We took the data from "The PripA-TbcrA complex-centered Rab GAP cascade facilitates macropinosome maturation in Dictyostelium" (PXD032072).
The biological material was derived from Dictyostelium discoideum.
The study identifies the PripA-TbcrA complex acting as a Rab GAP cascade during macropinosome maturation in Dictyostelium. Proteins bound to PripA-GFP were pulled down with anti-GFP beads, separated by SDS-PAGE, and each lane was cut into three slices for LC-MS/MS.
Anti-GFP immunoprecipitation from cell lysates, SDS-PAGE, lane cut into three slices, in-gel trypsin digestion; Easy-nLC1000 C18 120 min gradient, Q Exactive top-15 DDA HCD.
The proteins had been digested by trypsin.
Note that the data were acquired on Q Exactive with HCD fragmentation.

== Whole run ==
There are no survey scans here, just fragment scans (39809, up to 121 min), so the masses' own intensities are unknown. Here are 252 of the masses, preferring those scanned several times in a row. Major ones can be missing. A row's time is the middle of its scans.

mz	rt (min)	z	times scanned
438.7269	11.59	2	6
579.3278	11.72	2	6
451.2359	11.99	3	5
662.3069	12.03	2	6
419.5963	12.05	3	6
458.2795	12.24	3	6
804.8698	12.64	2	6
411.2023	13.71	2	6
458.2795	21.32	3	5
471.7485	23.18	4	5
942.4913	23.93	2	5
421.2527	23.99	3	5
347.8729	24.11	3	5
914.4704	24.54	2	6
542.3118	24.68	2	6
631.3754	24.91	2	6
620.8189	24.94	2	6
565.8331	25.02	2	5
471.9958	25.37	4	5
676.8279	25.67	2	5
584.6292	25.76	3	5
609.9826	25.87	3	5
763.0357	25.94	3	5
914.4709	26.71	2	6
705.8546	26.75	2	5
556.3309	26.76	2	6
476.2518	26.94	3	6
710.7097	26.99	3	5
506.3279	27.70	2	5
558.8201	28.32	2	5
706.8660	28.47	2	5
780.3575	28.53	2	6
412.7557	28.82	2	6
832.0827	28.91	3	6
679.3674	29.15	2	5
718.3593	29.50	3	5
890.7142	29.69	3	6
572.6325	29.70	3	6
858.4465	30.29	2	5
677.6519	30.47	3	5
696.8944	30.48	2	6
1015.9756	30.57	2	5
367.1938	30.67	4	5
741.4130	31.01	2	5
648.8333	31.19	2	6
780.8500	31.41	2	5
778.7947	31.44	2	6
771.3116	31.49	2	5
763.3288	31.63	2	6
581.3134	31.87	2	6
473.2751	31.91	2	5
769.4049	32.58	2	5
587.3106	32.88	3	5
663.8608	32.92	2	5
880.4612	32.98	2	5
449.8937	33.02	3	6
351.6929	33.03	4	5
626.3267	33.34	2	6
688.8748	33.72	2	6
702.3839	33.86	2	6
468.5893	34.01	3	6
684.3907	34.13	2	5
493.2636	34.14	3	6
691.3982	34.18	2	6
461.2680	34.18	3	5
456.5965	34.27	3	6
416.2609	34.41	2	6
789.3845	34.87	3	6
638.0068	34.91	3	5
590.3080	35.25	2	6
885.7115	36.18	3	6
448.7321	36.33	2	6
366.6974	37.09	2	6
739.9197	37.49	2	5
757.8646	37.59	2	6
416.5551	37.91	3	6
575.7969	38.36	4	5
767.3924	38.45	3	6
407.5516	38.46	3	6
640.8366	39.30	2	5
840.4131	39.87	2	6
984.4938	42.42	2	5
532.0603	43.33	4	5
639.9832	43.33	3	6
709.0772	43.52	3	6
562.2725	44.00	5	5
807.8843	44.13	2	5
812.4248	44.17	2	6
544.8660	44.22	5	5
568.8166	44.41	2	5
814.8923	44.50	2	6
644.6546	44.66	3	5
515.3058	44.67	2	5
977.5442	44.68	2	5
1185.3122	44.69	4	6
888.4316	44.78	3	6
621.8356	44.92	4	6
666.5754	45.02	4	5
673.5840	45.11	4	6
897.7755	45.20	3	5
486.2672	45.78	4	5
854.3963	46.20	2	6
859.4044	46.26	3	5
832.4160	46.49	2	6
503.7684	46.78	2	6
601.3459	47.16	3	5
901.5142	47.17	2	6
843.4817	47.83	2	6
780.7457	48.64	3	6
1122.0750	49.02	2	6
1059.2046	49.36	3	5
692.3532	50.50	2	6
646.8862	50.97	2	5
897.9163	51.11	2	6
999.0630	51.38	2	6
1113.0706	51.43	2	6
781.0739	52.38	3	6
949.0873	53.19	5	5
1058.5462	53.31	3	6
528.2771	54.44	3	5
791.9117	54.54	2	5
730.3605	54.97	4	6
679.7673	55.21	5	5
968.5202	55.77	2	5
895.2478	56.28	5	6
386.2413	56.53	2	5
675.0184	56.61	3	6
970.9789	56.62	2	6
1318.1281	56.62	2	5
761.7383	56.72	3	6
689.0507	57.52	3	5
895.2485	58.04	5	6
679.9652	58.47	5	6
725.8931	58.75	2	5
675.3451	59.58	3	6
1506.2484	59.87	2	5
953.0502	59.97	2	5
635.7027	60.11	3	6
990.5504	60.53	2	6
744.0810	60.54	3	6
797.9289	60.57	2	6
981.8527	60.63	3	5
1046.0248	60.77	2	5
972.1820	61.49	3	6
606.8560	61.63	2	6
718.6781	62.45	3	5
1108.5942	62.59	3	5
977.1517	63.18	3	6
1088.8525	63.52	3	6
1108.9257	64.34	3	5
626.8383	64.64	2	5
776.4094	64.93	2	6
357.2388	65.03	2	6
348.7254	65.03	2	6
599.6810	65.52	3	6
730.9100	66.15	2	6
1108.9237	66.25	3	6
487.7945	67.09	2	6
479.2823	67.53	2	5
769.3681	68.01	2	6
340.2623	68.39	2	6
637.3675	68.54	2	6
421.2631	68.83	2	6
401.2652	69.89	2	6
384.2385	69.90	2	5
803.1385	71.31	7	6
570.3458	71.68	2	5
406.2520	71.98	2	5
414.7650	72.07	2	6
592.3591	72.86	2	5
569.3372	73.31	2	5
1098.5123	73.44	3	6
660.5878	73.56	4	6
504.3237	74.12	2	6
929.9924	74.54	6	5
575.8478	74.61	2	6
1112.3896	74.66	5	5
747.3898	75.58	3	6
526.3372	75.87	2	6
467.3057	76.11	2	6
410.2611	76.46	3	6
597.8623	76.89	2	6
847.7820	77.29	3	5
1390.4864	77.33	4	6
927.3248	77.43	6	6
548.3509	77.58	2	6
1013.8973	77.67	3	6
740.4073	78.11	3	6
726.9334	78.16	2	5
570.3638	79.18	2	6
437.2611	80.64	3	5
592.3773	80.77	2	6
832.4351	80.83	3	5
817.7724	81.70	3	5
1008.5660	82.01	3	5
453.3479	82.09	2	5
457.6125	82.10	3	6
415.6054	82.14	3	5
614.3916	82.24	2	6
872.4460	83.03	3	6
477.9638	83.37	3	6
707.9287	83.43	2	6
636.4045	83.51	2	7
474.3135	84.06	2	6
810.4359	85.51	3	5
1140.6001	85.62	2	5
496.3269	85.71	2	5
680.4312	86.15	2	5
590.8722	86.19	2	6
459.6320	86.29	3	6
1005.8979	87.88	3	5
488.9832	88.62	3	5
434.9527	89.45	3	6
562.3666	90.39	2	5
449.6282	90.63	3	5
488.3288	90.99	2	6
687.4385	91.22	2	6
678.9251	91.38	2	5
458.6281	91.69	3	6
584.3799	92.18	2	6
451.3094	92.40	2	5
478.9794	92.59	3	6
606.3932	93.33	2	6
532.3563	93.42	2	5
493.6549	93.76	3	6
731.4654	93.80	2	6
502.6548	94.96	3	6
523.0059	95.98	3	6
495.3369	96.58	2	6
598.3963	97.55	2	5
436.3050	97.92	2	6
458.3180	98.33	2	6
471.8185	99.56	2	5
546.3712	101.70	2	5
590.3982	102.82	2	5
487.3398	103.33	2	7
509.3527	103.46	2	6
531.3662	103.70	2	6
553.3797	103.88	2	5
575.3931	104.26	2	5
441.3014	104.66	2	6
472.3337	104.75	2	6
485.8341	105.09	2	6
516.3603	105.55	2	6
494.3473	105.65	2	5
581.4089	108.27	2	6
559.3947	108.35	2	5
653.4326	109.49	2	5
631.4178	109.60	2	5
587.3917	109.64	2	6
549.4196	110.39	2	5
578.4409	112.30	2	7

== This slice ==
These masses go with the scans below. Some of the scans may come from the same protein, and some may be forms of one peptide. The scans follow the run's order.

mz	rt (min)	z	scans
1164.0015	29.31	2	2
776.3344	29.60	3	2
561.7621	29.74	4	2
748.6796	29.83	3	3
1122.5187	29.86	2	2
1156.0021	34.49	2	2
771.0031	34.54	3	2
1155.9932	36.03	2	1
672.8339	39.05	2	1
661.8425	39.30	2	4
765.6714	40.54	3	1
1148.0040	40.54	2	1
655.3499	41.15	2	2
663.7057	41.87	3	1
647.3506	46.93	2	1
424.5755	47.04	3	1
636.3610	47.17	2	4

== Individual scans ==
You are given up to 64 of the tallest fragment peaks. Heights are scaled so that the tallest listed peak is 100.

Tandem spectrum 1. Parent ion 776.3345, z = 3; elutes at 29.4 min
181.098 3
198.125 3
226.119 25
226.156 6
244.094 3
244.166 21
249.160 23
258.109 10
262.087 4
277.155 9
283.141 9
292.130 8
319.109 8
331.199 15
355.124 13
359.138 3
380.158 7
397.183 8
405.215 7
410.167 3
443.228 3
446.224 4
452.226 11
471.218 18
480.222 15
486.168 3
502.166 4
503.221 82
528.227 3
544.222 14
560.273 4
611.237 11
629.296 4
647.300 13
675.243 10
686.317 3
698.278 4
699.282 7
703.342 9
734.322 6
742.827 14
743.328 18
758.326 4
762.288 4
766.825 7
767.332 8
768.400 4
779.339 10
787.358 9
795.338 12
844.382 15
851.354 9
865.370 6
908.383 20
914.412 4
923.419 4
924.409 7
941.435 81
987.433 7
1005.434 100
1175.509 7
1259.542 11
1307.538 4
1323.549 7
Best candidate: LYQEGGM(ox)PQGGGMPGGM(ox)SNDSPK
Reliability: fairly high, 90%
Other candidates: LYQEGGMPQGGGM(ox)PGGM(ox)SNDSPK (very low, 5%)
Identified fragments (top candidate): 244.166: y2; 331.199: y3; 446.224: y4; 560.273: y5; 647.300: y6; 851.354: y8; 908.383: y9; 1005.434: y10; 503.221: y10++; 1307.538: y14; 766.825: y16++; 277.155: b2; 405.215: b3; 795.338: b7; 226.156: y2-H2O; 629.296: y6-H2O; 787.358: y8-CH4SO; 844.382: y9-CH4SO; 941.435: y10-CH4SO; 987.433: y10-H2O; 471.218: y10-CH4SO++; 249.160: a2; 198.125: internal PQ-CO; 226.119: internal PQ; 244.094: internal EGG; 258.109: internal QE; 262.087: internal GGM(ox); 283.141: internal PQG; 292.130: internal YQ; 359.138: internal GGM(ox)P; 397.183: internal PQGGG; 528.227: internal PQGGGM; 767.332: y16++ M+1

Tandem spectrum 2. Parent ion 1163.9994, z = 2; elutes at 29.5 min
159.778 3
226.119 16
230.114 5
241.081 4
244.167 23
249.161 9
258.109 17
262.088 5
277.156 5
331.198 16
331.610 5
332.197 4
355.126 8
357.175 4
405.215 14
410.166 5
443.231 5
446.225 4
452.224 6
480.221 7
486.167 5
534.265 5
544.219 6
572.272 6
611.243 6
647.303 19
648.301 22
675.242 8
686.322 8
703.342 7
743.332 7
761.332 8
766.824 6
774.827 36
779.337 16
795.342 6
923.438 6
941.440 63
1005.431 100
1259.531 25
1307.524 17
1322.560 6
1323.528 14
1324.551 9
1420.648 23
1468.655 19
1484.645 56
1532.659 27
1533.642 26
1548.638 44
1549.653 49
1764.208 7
Same neutral mass as scan 1, in a different charge state and at about the same time. A modification may sit on another residue here, which would move the fragments between the two sites. The peaks in common include scan 1's b2, b3, y2, y3, y4, y6 and y10.
Best candidate: LYQEGGMPQGGGM(ox)PGGM(ox)SNDSPK
Reliability: high, 98%
Other candidates: none found
Identified fragments: 244.167: y2; 331.198: y3; 446.225: y4; 647.303: y6; 1005.431: y10; 1323.528: y14; 1548.638: y16; 774.827: y16++; 277.156: b2; 405.215: b3; 648.301: b6; 779.337: b7; 1322.560: b13; 1533.642: b16; 941.440: y10-CH4SO; 1259.531: y14-CH4SO; 1484.645: y16-CH4SO; 761.332: b7-H2O; 249.161: a2; 226.119: internal PQ; 230.114: internal QE-CO; 258.109: internal QE; 262.088: internal GGM(ox); 544.219: internal PQGGGM(ox); 1549.653: y16 M+1

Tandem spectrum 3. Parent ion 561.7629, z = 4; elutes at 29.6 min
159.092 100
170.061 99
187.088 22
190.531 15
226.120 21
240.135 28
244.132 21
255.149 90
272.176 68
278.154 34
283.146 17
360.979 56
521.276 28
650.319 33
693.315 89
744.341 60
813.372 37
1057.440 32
Best candidate: WLESNQTAEKDEYEDKMK
Reliability: fairly high, 90%
Other candidates: none found
Identified fragments: 278.154: y2; 521.276: y4; 650.319: y5; 813.372: y6; 1057.440: y8; 693.315: y11++; 272.176: a2; 159.092: immonium W

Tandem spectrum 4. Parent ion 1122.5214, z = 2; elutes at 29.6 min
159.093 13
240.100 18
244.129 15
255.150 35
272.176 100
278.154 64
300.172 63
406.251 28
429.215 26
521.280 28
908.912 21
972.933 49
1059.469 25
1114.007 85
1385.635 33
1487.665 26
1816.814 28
Best candidate: WLESNQTAEKDEYEDKMK
Reliability: fairly high, 90%
Other candidates: none found
Identified fragments: 278.154: y2; 406.251: y3; 521.280: y4; 1385.635: y11; 972.933: y16++; 300.172: b2; 429.215: b3; 1059.469: b9; 272.176: a2; 1114.007: precursor-NH3++; 244.129: internal KD; 159.093: immonium W

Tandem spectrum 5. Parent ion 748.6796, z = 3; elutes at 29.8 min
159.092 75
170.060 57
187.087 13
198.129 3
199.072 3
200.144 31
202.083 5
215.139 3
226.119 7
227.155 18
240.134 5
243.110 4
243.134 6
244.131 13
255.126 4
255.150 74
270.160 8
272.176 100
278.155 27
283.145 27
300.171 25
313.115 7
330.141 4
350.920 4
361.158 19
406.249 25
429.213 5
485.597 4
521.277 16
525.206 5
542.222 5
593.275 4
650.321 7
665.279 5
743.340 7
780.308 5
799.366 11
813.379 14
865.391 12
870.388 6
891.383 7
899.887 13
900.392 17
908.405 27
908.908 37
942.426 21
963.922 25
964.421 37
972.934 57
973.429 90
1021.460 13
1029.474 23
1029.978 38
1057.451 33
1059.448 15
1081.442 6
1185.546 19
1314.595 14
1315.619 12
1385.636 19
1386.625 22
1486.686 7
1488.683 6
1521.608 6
The same neutral mass as scan 3, at another charge and at about the same time. Recurring here: scan 3's y2, y4, y5, y6 and y8.
Best candidate: WLESNQTAEKDEYEDKMK
Reliability: high, 99%
Other candidates: none found
Identified fragments: 278.155: y2; 406.249: y3; 521.277: y4; 650.321: y5; 813.379: y6; 942.426: y7; 1057.451: y8; 1185.546: y9; 593.275: y9++; 1314.595: y10; 1385.636: y11; 1486.686: y12; 908.405: y15++; 972.934: y16++; 1029.474: y17++; 300.171: b2; 429.213: b3; 799.366: y13-NH3++; 899.887: y15-NH3++; 963.922: y16-H2O++; 964.421: y16-NH3++; 272.176: a2; 202.083: internal SN; 215.139: internal LE-CO; 243.110: internal NQ; 243.134: internal LE; 244.131: internal KD; 330.141: internal SNQ; 159.092: immonium W; 900.392: y15-NH3++ M+1; 908.908: y15++ M+1; 973.429: y16++ M+1; 1029.978: y17++ M+1

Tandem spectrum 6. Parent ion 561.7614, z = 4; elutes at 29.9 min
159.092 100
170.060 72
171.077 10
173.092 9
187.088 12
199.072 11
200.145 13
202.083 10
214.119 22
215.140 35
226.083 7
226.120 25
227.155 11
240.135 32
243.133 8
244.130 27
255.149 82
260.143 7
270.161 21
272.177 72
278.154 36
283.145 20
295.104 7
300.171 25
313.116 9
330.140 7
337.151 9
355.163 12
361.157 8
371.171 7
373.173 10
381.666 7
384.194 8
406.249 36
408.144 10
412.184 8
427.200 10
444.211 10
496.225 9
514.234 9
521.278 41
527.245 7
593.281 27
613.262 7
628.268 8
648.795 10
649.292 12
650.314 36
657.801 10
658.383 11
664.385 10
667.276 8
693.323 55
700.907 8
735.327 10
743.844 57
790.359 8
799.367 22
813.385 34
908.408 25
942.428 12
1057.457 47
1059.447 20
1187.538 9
Same neutral mass as scan 5, at another charge and at about the same time. Recurring here: that scan's y3, y4, y5, y6, y7, y8, y9++ and y15++.
Best candidate: WLESNQTAEKDEYEDKMK
Reliability: high, 99%
Other candidates: none found
Identified fragments: 278.154: y2; 406.249: y3; 521.278: y4; 650.314: y5; 813.385: y6; 942.428: y7; 1057.457: y8; 593.281: y9++; 657.801: y10++; 693.323: y11++; 743.844: y12++; 496.225: y12+++; 908.408: y15++; 300.171: b2; 260.143: y2-H2O; 648.795: y10-H2O++; 649.292: y10-NH3++; 735.327: y12-NH3++; 799.367: y13-NH3++; 613.262: b5-NH3; 272.177: a2; 173.092: internal TA; 202.083: internal SN; 215.140: internal LE-CO; 243.133: internal LE; 244.130: internal KD; 330.140: internal SNQ; 355.163: internal EKD-H2O; 373.173: internal EKD; 408.144: internal DEY; 444.211: internal LESN; 159.092: immonium W

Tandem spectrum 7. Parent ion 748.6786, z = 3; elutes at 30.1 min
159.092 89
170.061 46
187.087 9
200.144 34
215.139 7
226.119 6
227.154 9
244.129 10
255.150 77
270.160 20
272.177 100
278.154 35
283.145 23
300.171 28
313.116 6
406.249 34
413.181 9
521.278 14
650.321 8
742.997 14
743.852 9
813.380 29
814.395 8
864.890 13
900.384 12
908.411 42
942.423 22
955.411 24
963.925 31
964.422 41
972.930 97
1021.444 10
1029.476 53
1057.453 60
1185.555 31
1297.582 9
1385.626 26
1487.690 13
Same neutral mass as scan 6, in a different charge state and at about the same time. The peaks in common include scan 6's y3, y4, y5, y6, y7, y8, y12++ and y15++.
Best candidate: WLESNQTAEKDEYEDKMK
Reliability: high, 99%
Other candidates: none found
Identified fragments: 278.154: y2; 406.249: y3; 521.278: y4; 650.321: y5; 813.380: y6; 942.423: y7; 1057.453: y8; 1185.555: y9; 1385.626: y11; 743.852: y12++; 864.890: y14++; 908.411: y15++; 972.930: y16++; 1029.476: y17++; 300.171: b2; 1297.582: y10-NH3; 963.925: y16-H2O++; 964.422: y16-NH3++; 272.177: a2; 742.997: precursor-NH3+++; 244.129: internal KD; 159.092: immonium W

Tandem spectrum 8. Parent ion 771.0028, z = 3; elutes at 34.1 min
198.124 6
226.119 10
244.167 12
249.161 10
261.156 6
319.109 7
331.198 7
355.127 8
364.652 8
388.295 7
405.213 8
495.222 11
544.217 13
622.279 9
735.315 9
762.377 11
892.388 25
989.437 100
Best candidate: LYQEGGM(ox)PQGGGMPGGMSNDSPK
Reliability: very low, 35%
Other candidates: LYQEGGMPQGGGM(ox)PGGMSNDSPK (very low, 20%)
Identified fragments (top candidate): 244.167: y2; 331.198: y3; 989.437: y10; 495.222: y10++; 405.213: b3; 892.388: b8; 249.161: a2; 198.124: internal PQ-CO; 226.119: internal PQ; 544.217: internal PGGMSN

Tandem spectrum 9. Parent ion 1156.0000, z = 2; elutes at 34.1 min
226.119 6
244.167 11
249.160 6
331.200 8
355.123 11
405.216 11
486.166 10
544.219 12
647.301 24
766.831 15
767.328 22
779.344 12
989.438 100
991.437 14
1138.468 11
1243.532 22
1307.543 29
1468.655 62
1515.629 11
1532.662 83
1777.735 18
Against scan 1, this peptide measures about 16.00 Da lighter. Shared peaks include scan 1's b3, y2, y3, y6, y14 and y16++. Moved by the same mass: that scan's b7 to 779.344, y10 to 989.438.
Best candidate: LYQEGGMPQGGGM(ox)PGGMSNDSPK
Reliability: fairly high, 90%
Other candidates: none found
Identified fragments: 244.167: y2; 331.200: y3; 647.301: y6; 989.438: y10; 1307.543: y14; 1532.662: y16; 766.831: y16++; 1777.735: y19; 405.216: b3; 779.344: b7; 1468.655: y16-CH4SO; 249.160: a2; 226.119: internal PQ; 544.219: internal PQGGGM(ox); 767.328: y16++ M+1

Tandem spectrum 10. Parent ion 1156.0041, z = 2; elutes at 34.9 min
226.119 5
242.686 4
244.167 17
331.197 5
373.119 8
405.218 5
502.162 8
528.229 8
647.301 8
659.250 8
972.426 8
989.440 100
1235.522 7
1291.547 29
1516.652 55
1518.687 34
Same precursor as scan 9. A modification may sit on another residue here, which would move the fragments between the two sites. Shared peaks include that scan's b3, y2, y3, y6 and y10.
Best candidate: LYQEGGM(ox)PQGGGMPGGMSNDSPK
Reliability: fairly high, 90%
Other candidates: none found
Identified fragments: 244.167: y2; 331.197: y3; 647.301: y6; 989.440: y10; 1291.547: y14; 1516.652: y16; 405.218: b3; 226.119: internal PQ; 528.229: internal PQGGGM

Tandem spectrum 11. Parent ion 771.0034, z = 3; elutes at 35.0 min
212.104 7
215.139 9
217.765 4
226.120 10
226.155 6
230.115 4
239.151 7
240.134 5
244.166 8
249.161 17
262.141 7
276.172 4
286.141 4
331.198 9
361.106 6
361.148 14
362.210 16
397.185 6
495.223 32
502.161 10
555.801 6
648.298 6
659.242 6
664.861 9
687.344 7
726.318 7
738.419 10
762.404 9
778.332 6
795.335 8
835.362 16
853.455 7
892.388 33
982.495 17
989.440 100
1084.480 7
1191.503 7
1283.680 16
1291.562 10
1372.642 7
The same neutral mass as scan 9, in a different charge state. A modification may sit on another residue here, which would move the fragments between the two sites. Shared peaks include that scan's y2, y3 and y10.
Best candidate: LYQEGGM(ox)PQGGGMPGGMSNDSPK
Reliability: fairly high, 90%
Other candidates: none found
Identified fragments: 244.166: y2; 331.198: y3; 778.332: y7; 835.362: y8; 989.440: y10; 495.223: y10++; 648.298: b6; 795.335: b7; 892.388: b8; 1191.503: b12; 226.155: y2-H2O; 249.161: a2; 212.104: internal PGG; 226.120: internal PQ; 397.185: internal PQGGG

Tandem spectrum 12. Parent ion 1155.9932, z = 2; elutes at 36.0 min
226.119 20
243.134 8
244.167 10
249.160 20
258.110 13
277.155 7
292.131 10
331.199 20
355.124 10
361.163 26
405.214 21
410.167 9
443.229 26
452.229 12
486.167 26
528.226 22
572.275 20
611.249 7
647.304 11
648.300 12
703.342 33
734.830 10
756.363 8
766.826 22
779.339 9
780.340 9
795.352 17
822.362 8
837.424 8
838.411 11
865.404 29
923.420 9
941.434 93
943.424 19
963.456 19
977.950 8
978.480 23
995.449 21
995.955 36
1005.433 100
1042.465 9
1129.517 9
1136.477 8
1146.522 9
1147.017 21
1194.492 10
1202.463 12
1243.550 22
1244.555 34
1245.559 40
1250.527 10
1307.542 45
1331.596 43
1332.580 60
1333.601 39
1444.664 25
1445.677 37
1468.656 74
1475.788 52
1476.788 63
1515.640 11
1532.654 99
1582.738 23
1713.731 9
Same precursor as scan 9, but 2 min later. A modification may sit on another residue here, which would move the fragments between the two sites. The peaks in common include that scan's b3, b7, y2, y3, y6, y14, y16 and y16++.
Best candidate: LYQEGGMPQGGGMPGGM(ox)SNDSPK
Reliability: fairly high, 90%
Other candidates: none found
Identified fragments: 244.167: y2; 331.199: y3; 647.304: y6; 1005.433: y10; 1136.477: y11; 1250.527: y13; 1307.542: y14; 1532.654: y16; 766.826: y16++; 277.155: b2; 405.214: b3; 648.300: b6; 779.339: b7; 941.434: y10-CH4SO; 1468.656: y16-CH4SO; 1515.640: y16-NH3; 734.830: y16-CH4SO++; 1713.731: y19-CH4SO; 249.160: a2; 528.226: internal PQGGGM
Probably mixed in: LLEGEDAHLSSSQFSSGSQSSR (2+), giving 865.404: b8; 1244.555: y12; 1331.596: y13; 1444.664: y14

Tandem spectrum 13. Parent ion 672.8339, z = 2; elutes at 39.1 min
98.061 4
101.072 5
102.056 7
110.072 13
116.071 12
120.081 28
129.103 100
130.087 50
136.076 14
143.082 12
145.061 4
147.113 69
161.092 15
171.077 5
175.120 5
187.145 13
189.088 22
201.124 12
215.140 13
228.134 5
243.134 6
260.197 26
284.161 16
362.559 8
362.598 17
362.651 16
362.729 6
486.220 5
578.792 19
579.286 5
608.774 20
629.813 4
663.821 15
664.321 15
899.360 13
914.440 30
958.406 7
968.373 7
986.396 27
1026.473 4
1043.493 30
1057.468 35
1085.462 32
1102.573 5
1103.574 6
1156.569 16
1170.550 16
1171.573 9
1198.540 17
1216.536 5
Best candidate: STIESETESVLK with a sodium ion in place of a proton (+21.982 Da) (unlocalised)
Reliability: fairly high, 90%
Other candidates: none found
Identified fragments: 147.113: y1; 260.197: y2; 914.440: y8; 1043.493: y9; 1156.569: y10; 578.792: y10++; 189.088: b2; 899.360: b8; 986.396: b9; 1085.462: b10; 1198.540: b11; 129.103: y1-H2O; 130.087: y1-NH3; 1026.473: y9-NH3; 171.077: b2-H2O; 284.161: b3-H2O; 968.373: b9-H2O; 161.092: a2; 1057.468: a10; 1170.550: a11; 663.821: precursor-H2O++; 664.321: precursor-NH3++; 187.145: internal TI-CO; 215.140: internal TI; 243.134: internal IE; 102.056: immonium E

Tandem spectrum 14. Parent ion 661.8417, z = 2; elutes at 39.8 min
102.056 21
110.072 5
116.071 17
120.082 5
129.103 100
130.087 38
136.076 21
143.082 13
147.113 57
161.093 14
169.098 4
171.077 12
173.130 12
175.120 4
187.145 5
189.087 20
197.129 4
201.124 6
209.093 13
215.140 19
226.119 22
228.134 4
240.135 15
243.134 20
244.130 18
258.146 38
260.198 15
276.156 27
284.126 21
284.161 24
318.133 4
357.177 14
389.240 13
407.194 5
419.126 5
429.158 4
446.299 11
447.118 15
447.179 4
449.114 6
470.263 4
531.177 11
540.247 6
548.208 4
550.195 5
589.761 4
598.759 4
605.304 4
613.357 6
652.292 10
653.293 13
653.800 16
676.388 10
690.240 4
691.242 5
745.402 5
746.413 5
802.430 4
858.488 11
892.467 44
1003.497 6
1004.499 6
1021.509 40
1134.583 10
Against scan 13, this peptide measures about 21.98 Da lighter. The peaks in common include scan 13's b2, y1 and y2. Shifted by that mass: scan 13's y8 to 892.467, y9 to 1021.509, y10 to 1134.583.
Best candidate: STIESETESVLK
Reliability: high, 99%
Other candidates: none found
Identified fragments: 147.113: y1; 260.198: y2; 446.299: y4; 676.388: y6; 892.467: y8; 1021.509: y9; 1134.583: y10; 189.087: b2; 129.103: y1-H2O; 130.087: y1-NH3; 1003.497: y9-H2O; 171.077: b2-H2O; 284.161: b3-H2O; 161.093: a2; 318.133: internal SET; 102.056: immonium E; 1004.499: y9-H2O M+1

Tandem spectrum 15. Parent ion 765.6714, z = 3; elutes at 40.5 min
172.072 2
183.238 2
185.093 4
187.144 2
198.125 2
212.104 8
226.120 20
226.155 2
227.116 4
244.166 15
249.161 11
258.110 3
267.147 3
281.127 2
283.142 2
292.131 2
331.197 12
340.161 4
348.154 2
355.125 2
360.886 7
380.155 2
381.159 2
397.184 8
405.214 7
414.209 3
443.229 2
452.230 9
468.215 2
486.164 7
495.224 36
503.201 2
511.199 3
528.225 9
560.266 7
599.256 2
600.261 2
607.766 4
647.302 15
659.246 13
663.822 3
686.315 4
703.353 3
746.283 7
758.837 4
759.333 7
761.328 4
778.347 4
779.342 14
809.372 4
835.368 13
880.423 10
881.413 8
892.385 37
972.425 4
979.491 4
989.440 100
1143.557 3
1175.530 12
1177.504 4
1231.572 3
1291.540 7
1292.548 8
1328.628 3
Relative to scan 12, this peptide measures about 15.98 Da lighter. Shared peaks include that scan's b3, b7, y2, y3 and y6. Shifted by that mass, divided by the ion's charge: scan 12's y10 to 989.440, y14 to 1291.540, y16++ to 758.837.
Best candidate: LYQEGGMPQGGGMPGGMSNDSPK
Reliability: high, 99%
Other candidates: none found
Identified fragments: 244.166: y2; 331.197: y3; 560.266: y5; 647.302: y6; 778.347: y7; 835.368: y8; 892.385: y9; 989.440: y10; 495.224: y10++; 1177.504: y12; 1291.540: y14; 758.837: y16++; 405.214: b3; 779.342: b7; 1175.530: b12; 226.155: y2-H2O; 381.159: y7-NH3++; 972.425: y10-NH3; 761.328: b7-H2O; 249.161: a2; 172.072: internal GGG; 185.093: internal SP; 198.125: internal PQ-CO; 212.104: internal PGG; 226.120: internal PQ; 258.110: internal QE; 283.142: internal PQG; 292.131: internal YQ; 340.161: internal PQGG; 397.184: internal PQGGG; 528.225: internal PQGGGM; 759.333: y16++ M+1; 1292.548: y14 M+1

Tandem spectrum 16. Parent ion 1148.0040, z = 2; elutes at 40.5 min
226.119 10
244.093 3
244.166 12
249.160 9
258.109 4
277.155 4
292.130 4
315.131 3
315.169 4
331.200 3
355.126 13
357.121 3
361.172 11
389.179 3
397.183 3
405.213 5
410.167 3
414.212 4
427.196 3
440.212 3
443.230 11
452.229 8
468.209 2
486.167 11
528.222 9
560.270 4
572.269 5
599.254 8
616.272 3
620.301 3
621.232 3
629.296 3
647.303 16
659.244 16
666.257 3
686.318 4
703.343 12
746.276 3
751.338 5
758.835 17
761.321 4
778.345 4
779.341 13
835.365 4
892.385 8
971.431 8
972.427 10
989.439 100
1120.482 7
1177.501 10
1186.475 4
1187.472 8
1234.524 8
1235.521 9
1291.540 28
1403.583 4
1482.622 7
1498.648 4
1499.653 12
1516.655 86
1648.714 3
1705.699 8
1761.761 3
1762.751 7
Same neutral mass as scan 15, in a different charge state and at about the same time. Shared peaks include scan 15's y6, y7, y8, y9, y10, y12, y14 and y16++.
Best candidate: LYQEGGMPQGGGMPGGMSNDSPK
Reliability: high, 99%
Other candidates: none found
Identified fragments: 244.166: y2; 331.200: y3; 560.270: y5; 647.303: y6; 778.345: y7; 835.365: y8; 892.385: y9; 989.439: y10; 1120.482: y11; 1177.501: y12; 1234.524: y13; 1291.540: y14; 1516.655: y16; 758.835: y16++; 1761.761: y19; 277.155: b2; 405.213: b3; 779.341: b7; 1648.714: b17; 629.296: y6-H2O; 971.431: y10-H2O; 972.427: y10-NH3; 1498.648: y16-H2O; 761.321: b7-H2O; 1499.653: b16-H2O; 249.160: a2; 226.119: internal PQ; 244.093: internal EGG; 258.109: internal QE; 292.130: internal YQ; 315.131: internal QEG; 397.183: internal PQGGG; 528.222: internal PQGGGM; 1235.521: y13 M+1

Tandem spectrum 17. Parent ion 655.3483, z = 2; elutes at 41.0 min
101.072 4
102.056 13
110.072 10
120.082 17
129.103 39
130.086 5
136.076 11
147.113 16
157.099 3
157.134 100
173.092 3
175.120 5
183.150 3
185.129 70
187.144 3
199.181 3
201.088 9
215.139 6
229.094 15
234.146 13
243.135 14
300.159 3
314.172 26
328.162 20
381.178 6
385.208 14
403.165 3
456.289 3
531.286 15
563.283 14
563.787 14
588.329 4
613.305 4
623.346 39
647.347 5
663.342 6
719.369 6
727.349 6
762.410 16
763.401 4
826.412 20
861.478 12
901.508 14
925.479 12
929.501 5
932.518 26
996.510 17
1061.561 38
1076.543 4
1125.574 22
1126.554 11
Best candidate: no reliable match

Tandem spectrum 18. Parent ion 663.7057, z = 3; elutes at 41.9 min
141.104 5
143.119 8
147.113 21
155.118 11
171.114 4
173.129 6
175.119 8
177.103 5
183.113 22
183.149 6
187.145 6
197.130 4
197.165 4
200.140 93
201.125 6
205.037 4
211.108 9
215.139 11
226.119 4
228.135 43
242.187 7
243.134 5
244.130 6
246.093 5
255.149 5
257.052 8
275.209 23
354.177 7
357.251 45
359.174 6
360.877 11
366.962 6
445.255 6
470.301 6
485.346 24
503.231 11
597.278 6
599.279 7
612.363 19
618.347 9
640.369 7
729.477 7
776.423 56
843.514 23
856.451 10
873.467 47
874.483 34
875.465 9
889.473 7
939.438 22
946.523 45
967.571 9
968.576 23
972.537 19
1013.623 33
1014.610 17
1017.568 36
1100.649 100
Best candidate: KLDITSTNVAGIGTDLDKK
Reliability: high, 99%
Other candidates: none found
Identified fragments: 147.113: y1; 275.209: y2; 618.347: y5; 776.423: y7; 445.255: y8++; 946.523: y9; 1017.568: y10; 242.187: b2; 470.301: b4; 873.467: b8; 972.537: b9; 640.369: b6-H2O; 856.451: b8-NH3; 228.135: internal VAG

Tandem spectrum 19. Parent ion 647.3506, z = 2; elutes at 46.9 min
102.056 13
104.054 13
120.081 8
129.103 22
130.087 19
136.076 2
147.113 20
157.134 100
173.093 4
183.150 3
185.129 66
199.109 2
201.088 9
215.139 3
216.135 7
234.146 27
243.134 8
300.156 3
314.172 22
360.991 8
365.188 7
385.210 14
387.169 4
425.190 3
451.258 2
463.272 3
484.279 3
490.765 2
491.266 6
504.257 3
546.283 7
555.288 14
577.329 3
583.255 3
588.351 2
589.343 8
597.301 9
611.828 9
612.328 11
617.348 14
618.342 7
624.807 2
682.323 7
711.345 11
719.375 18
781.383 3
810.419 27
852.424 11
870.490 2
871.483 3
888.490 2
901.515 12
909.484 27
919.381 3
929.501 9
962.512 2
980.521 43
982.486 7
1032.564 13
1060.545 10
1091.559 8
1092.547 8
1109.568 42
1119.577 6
Best candidate: no peptide assigned

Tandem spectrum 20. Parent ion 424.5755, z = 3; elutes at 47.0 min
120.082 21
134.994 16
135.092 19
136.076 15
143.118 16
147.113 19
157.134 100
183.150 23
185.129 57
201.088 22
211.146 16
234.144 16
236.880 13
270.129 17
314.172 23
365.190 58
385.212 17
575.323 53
Best candidate: ALEAVVNPIMSK
Reliability: high, 99%
Other candidates: none found
Identified fragments: 147.113: y1; 234.144: y2; 365.190: y3; 575.323: y5; 185.129: b2; 314.172: b3; 385.212: b4; 157.134: a2; 183.150: internal PI-CO; 201.088: internal EA; 211.146: internal PI

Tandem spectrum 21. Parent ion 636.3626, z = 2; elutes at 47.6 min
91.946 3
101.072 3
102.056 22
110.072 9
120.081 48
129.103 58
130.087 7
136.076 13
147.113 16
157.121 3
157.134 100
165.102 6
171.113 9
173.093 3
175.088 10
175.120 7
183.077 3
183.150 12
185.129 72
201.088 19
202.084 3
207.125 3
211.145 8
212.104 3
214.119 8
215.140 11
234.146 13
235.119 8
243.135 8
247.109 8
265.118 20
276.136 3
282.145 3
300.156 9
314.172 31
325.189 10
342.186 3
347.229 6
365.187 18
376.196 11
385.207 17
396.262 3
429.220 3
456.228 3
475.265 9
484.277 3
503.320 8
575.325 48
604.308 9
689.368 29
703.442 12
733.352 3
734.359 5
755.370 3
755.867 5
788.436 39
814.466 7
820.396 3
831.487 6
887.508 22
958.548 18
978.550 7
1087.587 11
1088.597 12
Same neutral mass as scan 20, in a different charge state. Recurring here: that scan's b2, b3, b4, y1, y2, y3 and y5.
Best candidate: ALEAVVNPIMSK
Reliability: high, 99%
Other candidates: none found
Identified fragments: 147.113: y1; 234.146: y2; 365.187: y3; 575.325: y5; 689.368: y6; 788.436: y7; 887.508: y8; 958.548: y9; 1087.587: y10; 185.129: b2; 314.172: b3; 385.207: b4; 484.277: b5; 129.103: y1-H2O; 130.087: y1-NH3; 157.134: a2; 171.113: internal AV; 173.093: internal EA-CO; 183.077: internal EA-H2O; 183.150: internal PI-CO; 201.088: internal EA; 211.145: internal PI; 212.104: internal NP; 214.119: internal VN; 215.140: internal LE-CO; 243.135: internal LE; 282.145: internal EAV-H2O; 300.156: internal EAV; 325.189: internal NPI; 342.186: internal PIM; 429.220: internal PIMS; 456.228: internal NPIM; 102.056: immonium E; 1088.597: y10 M+1

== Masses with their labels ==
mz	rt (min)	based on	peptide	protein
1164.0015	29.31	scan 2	LYQEGGMPQGGGM(ox)PGGM(ox)SNDSPK	hspB
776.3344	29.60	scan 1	LYQEGGM(ox)PQGGGMPGGM(ox)SNDSPK (site uncertain)	hspB
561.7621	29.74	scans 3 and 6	WLESNQTAEKDEYEDKMK	hspB
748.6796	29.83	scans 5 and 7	WLESNQTAEKDEYEDKMK	hspB
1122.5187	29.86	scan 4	WLESNQTAEKDEYEDKMK	hspB
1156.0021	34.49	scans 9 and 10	LYQEGGM(ox)PQGGGMPGGMSNDSPK	hspB
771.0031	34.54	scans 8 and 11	LYQEGGM(ox)PQGGGMPGGMSNDSPK	hspB
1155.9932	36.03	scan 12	LYQEGGMPQGGGMPGGM(ox)SNDSPK	hspB
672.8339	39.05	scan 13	STIESETESVLK plus a sodium ion in place of a proton (+21.982 Da), site not determined	hspB
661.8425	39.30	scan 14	STIESETESVLK	hspB
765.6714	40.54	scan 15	LYQEGGMPQGGGMPGGMSNDSPK	hspB
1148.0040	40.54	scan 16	LYQEGGMPQGGGMPGGMSNDSPK	hspB
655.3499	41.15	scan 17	unlabelled	-
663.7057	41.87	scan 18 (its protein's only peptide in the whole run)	KLDITSTNVAGIGTDLDKK	sevA (rests on one peptide)
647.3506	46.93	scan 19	unlabelled	-
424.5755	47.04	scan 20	ALEAVVNPIMSK	hspB
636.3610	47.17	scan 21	ALEAVVNPIMSK	hspB

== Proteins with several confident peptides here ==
- Scans 1, 2, 3, 4, 5, 6, 7, 9, 10, 11, 12, 13, 14, 15, 16, 20 and 21: 4 peptides of Heat shock cognate 70 kDa protein 1 (hspB, P36415). These scans cover residues 566-630 of its 640 residues. Scan 8 may belong here too.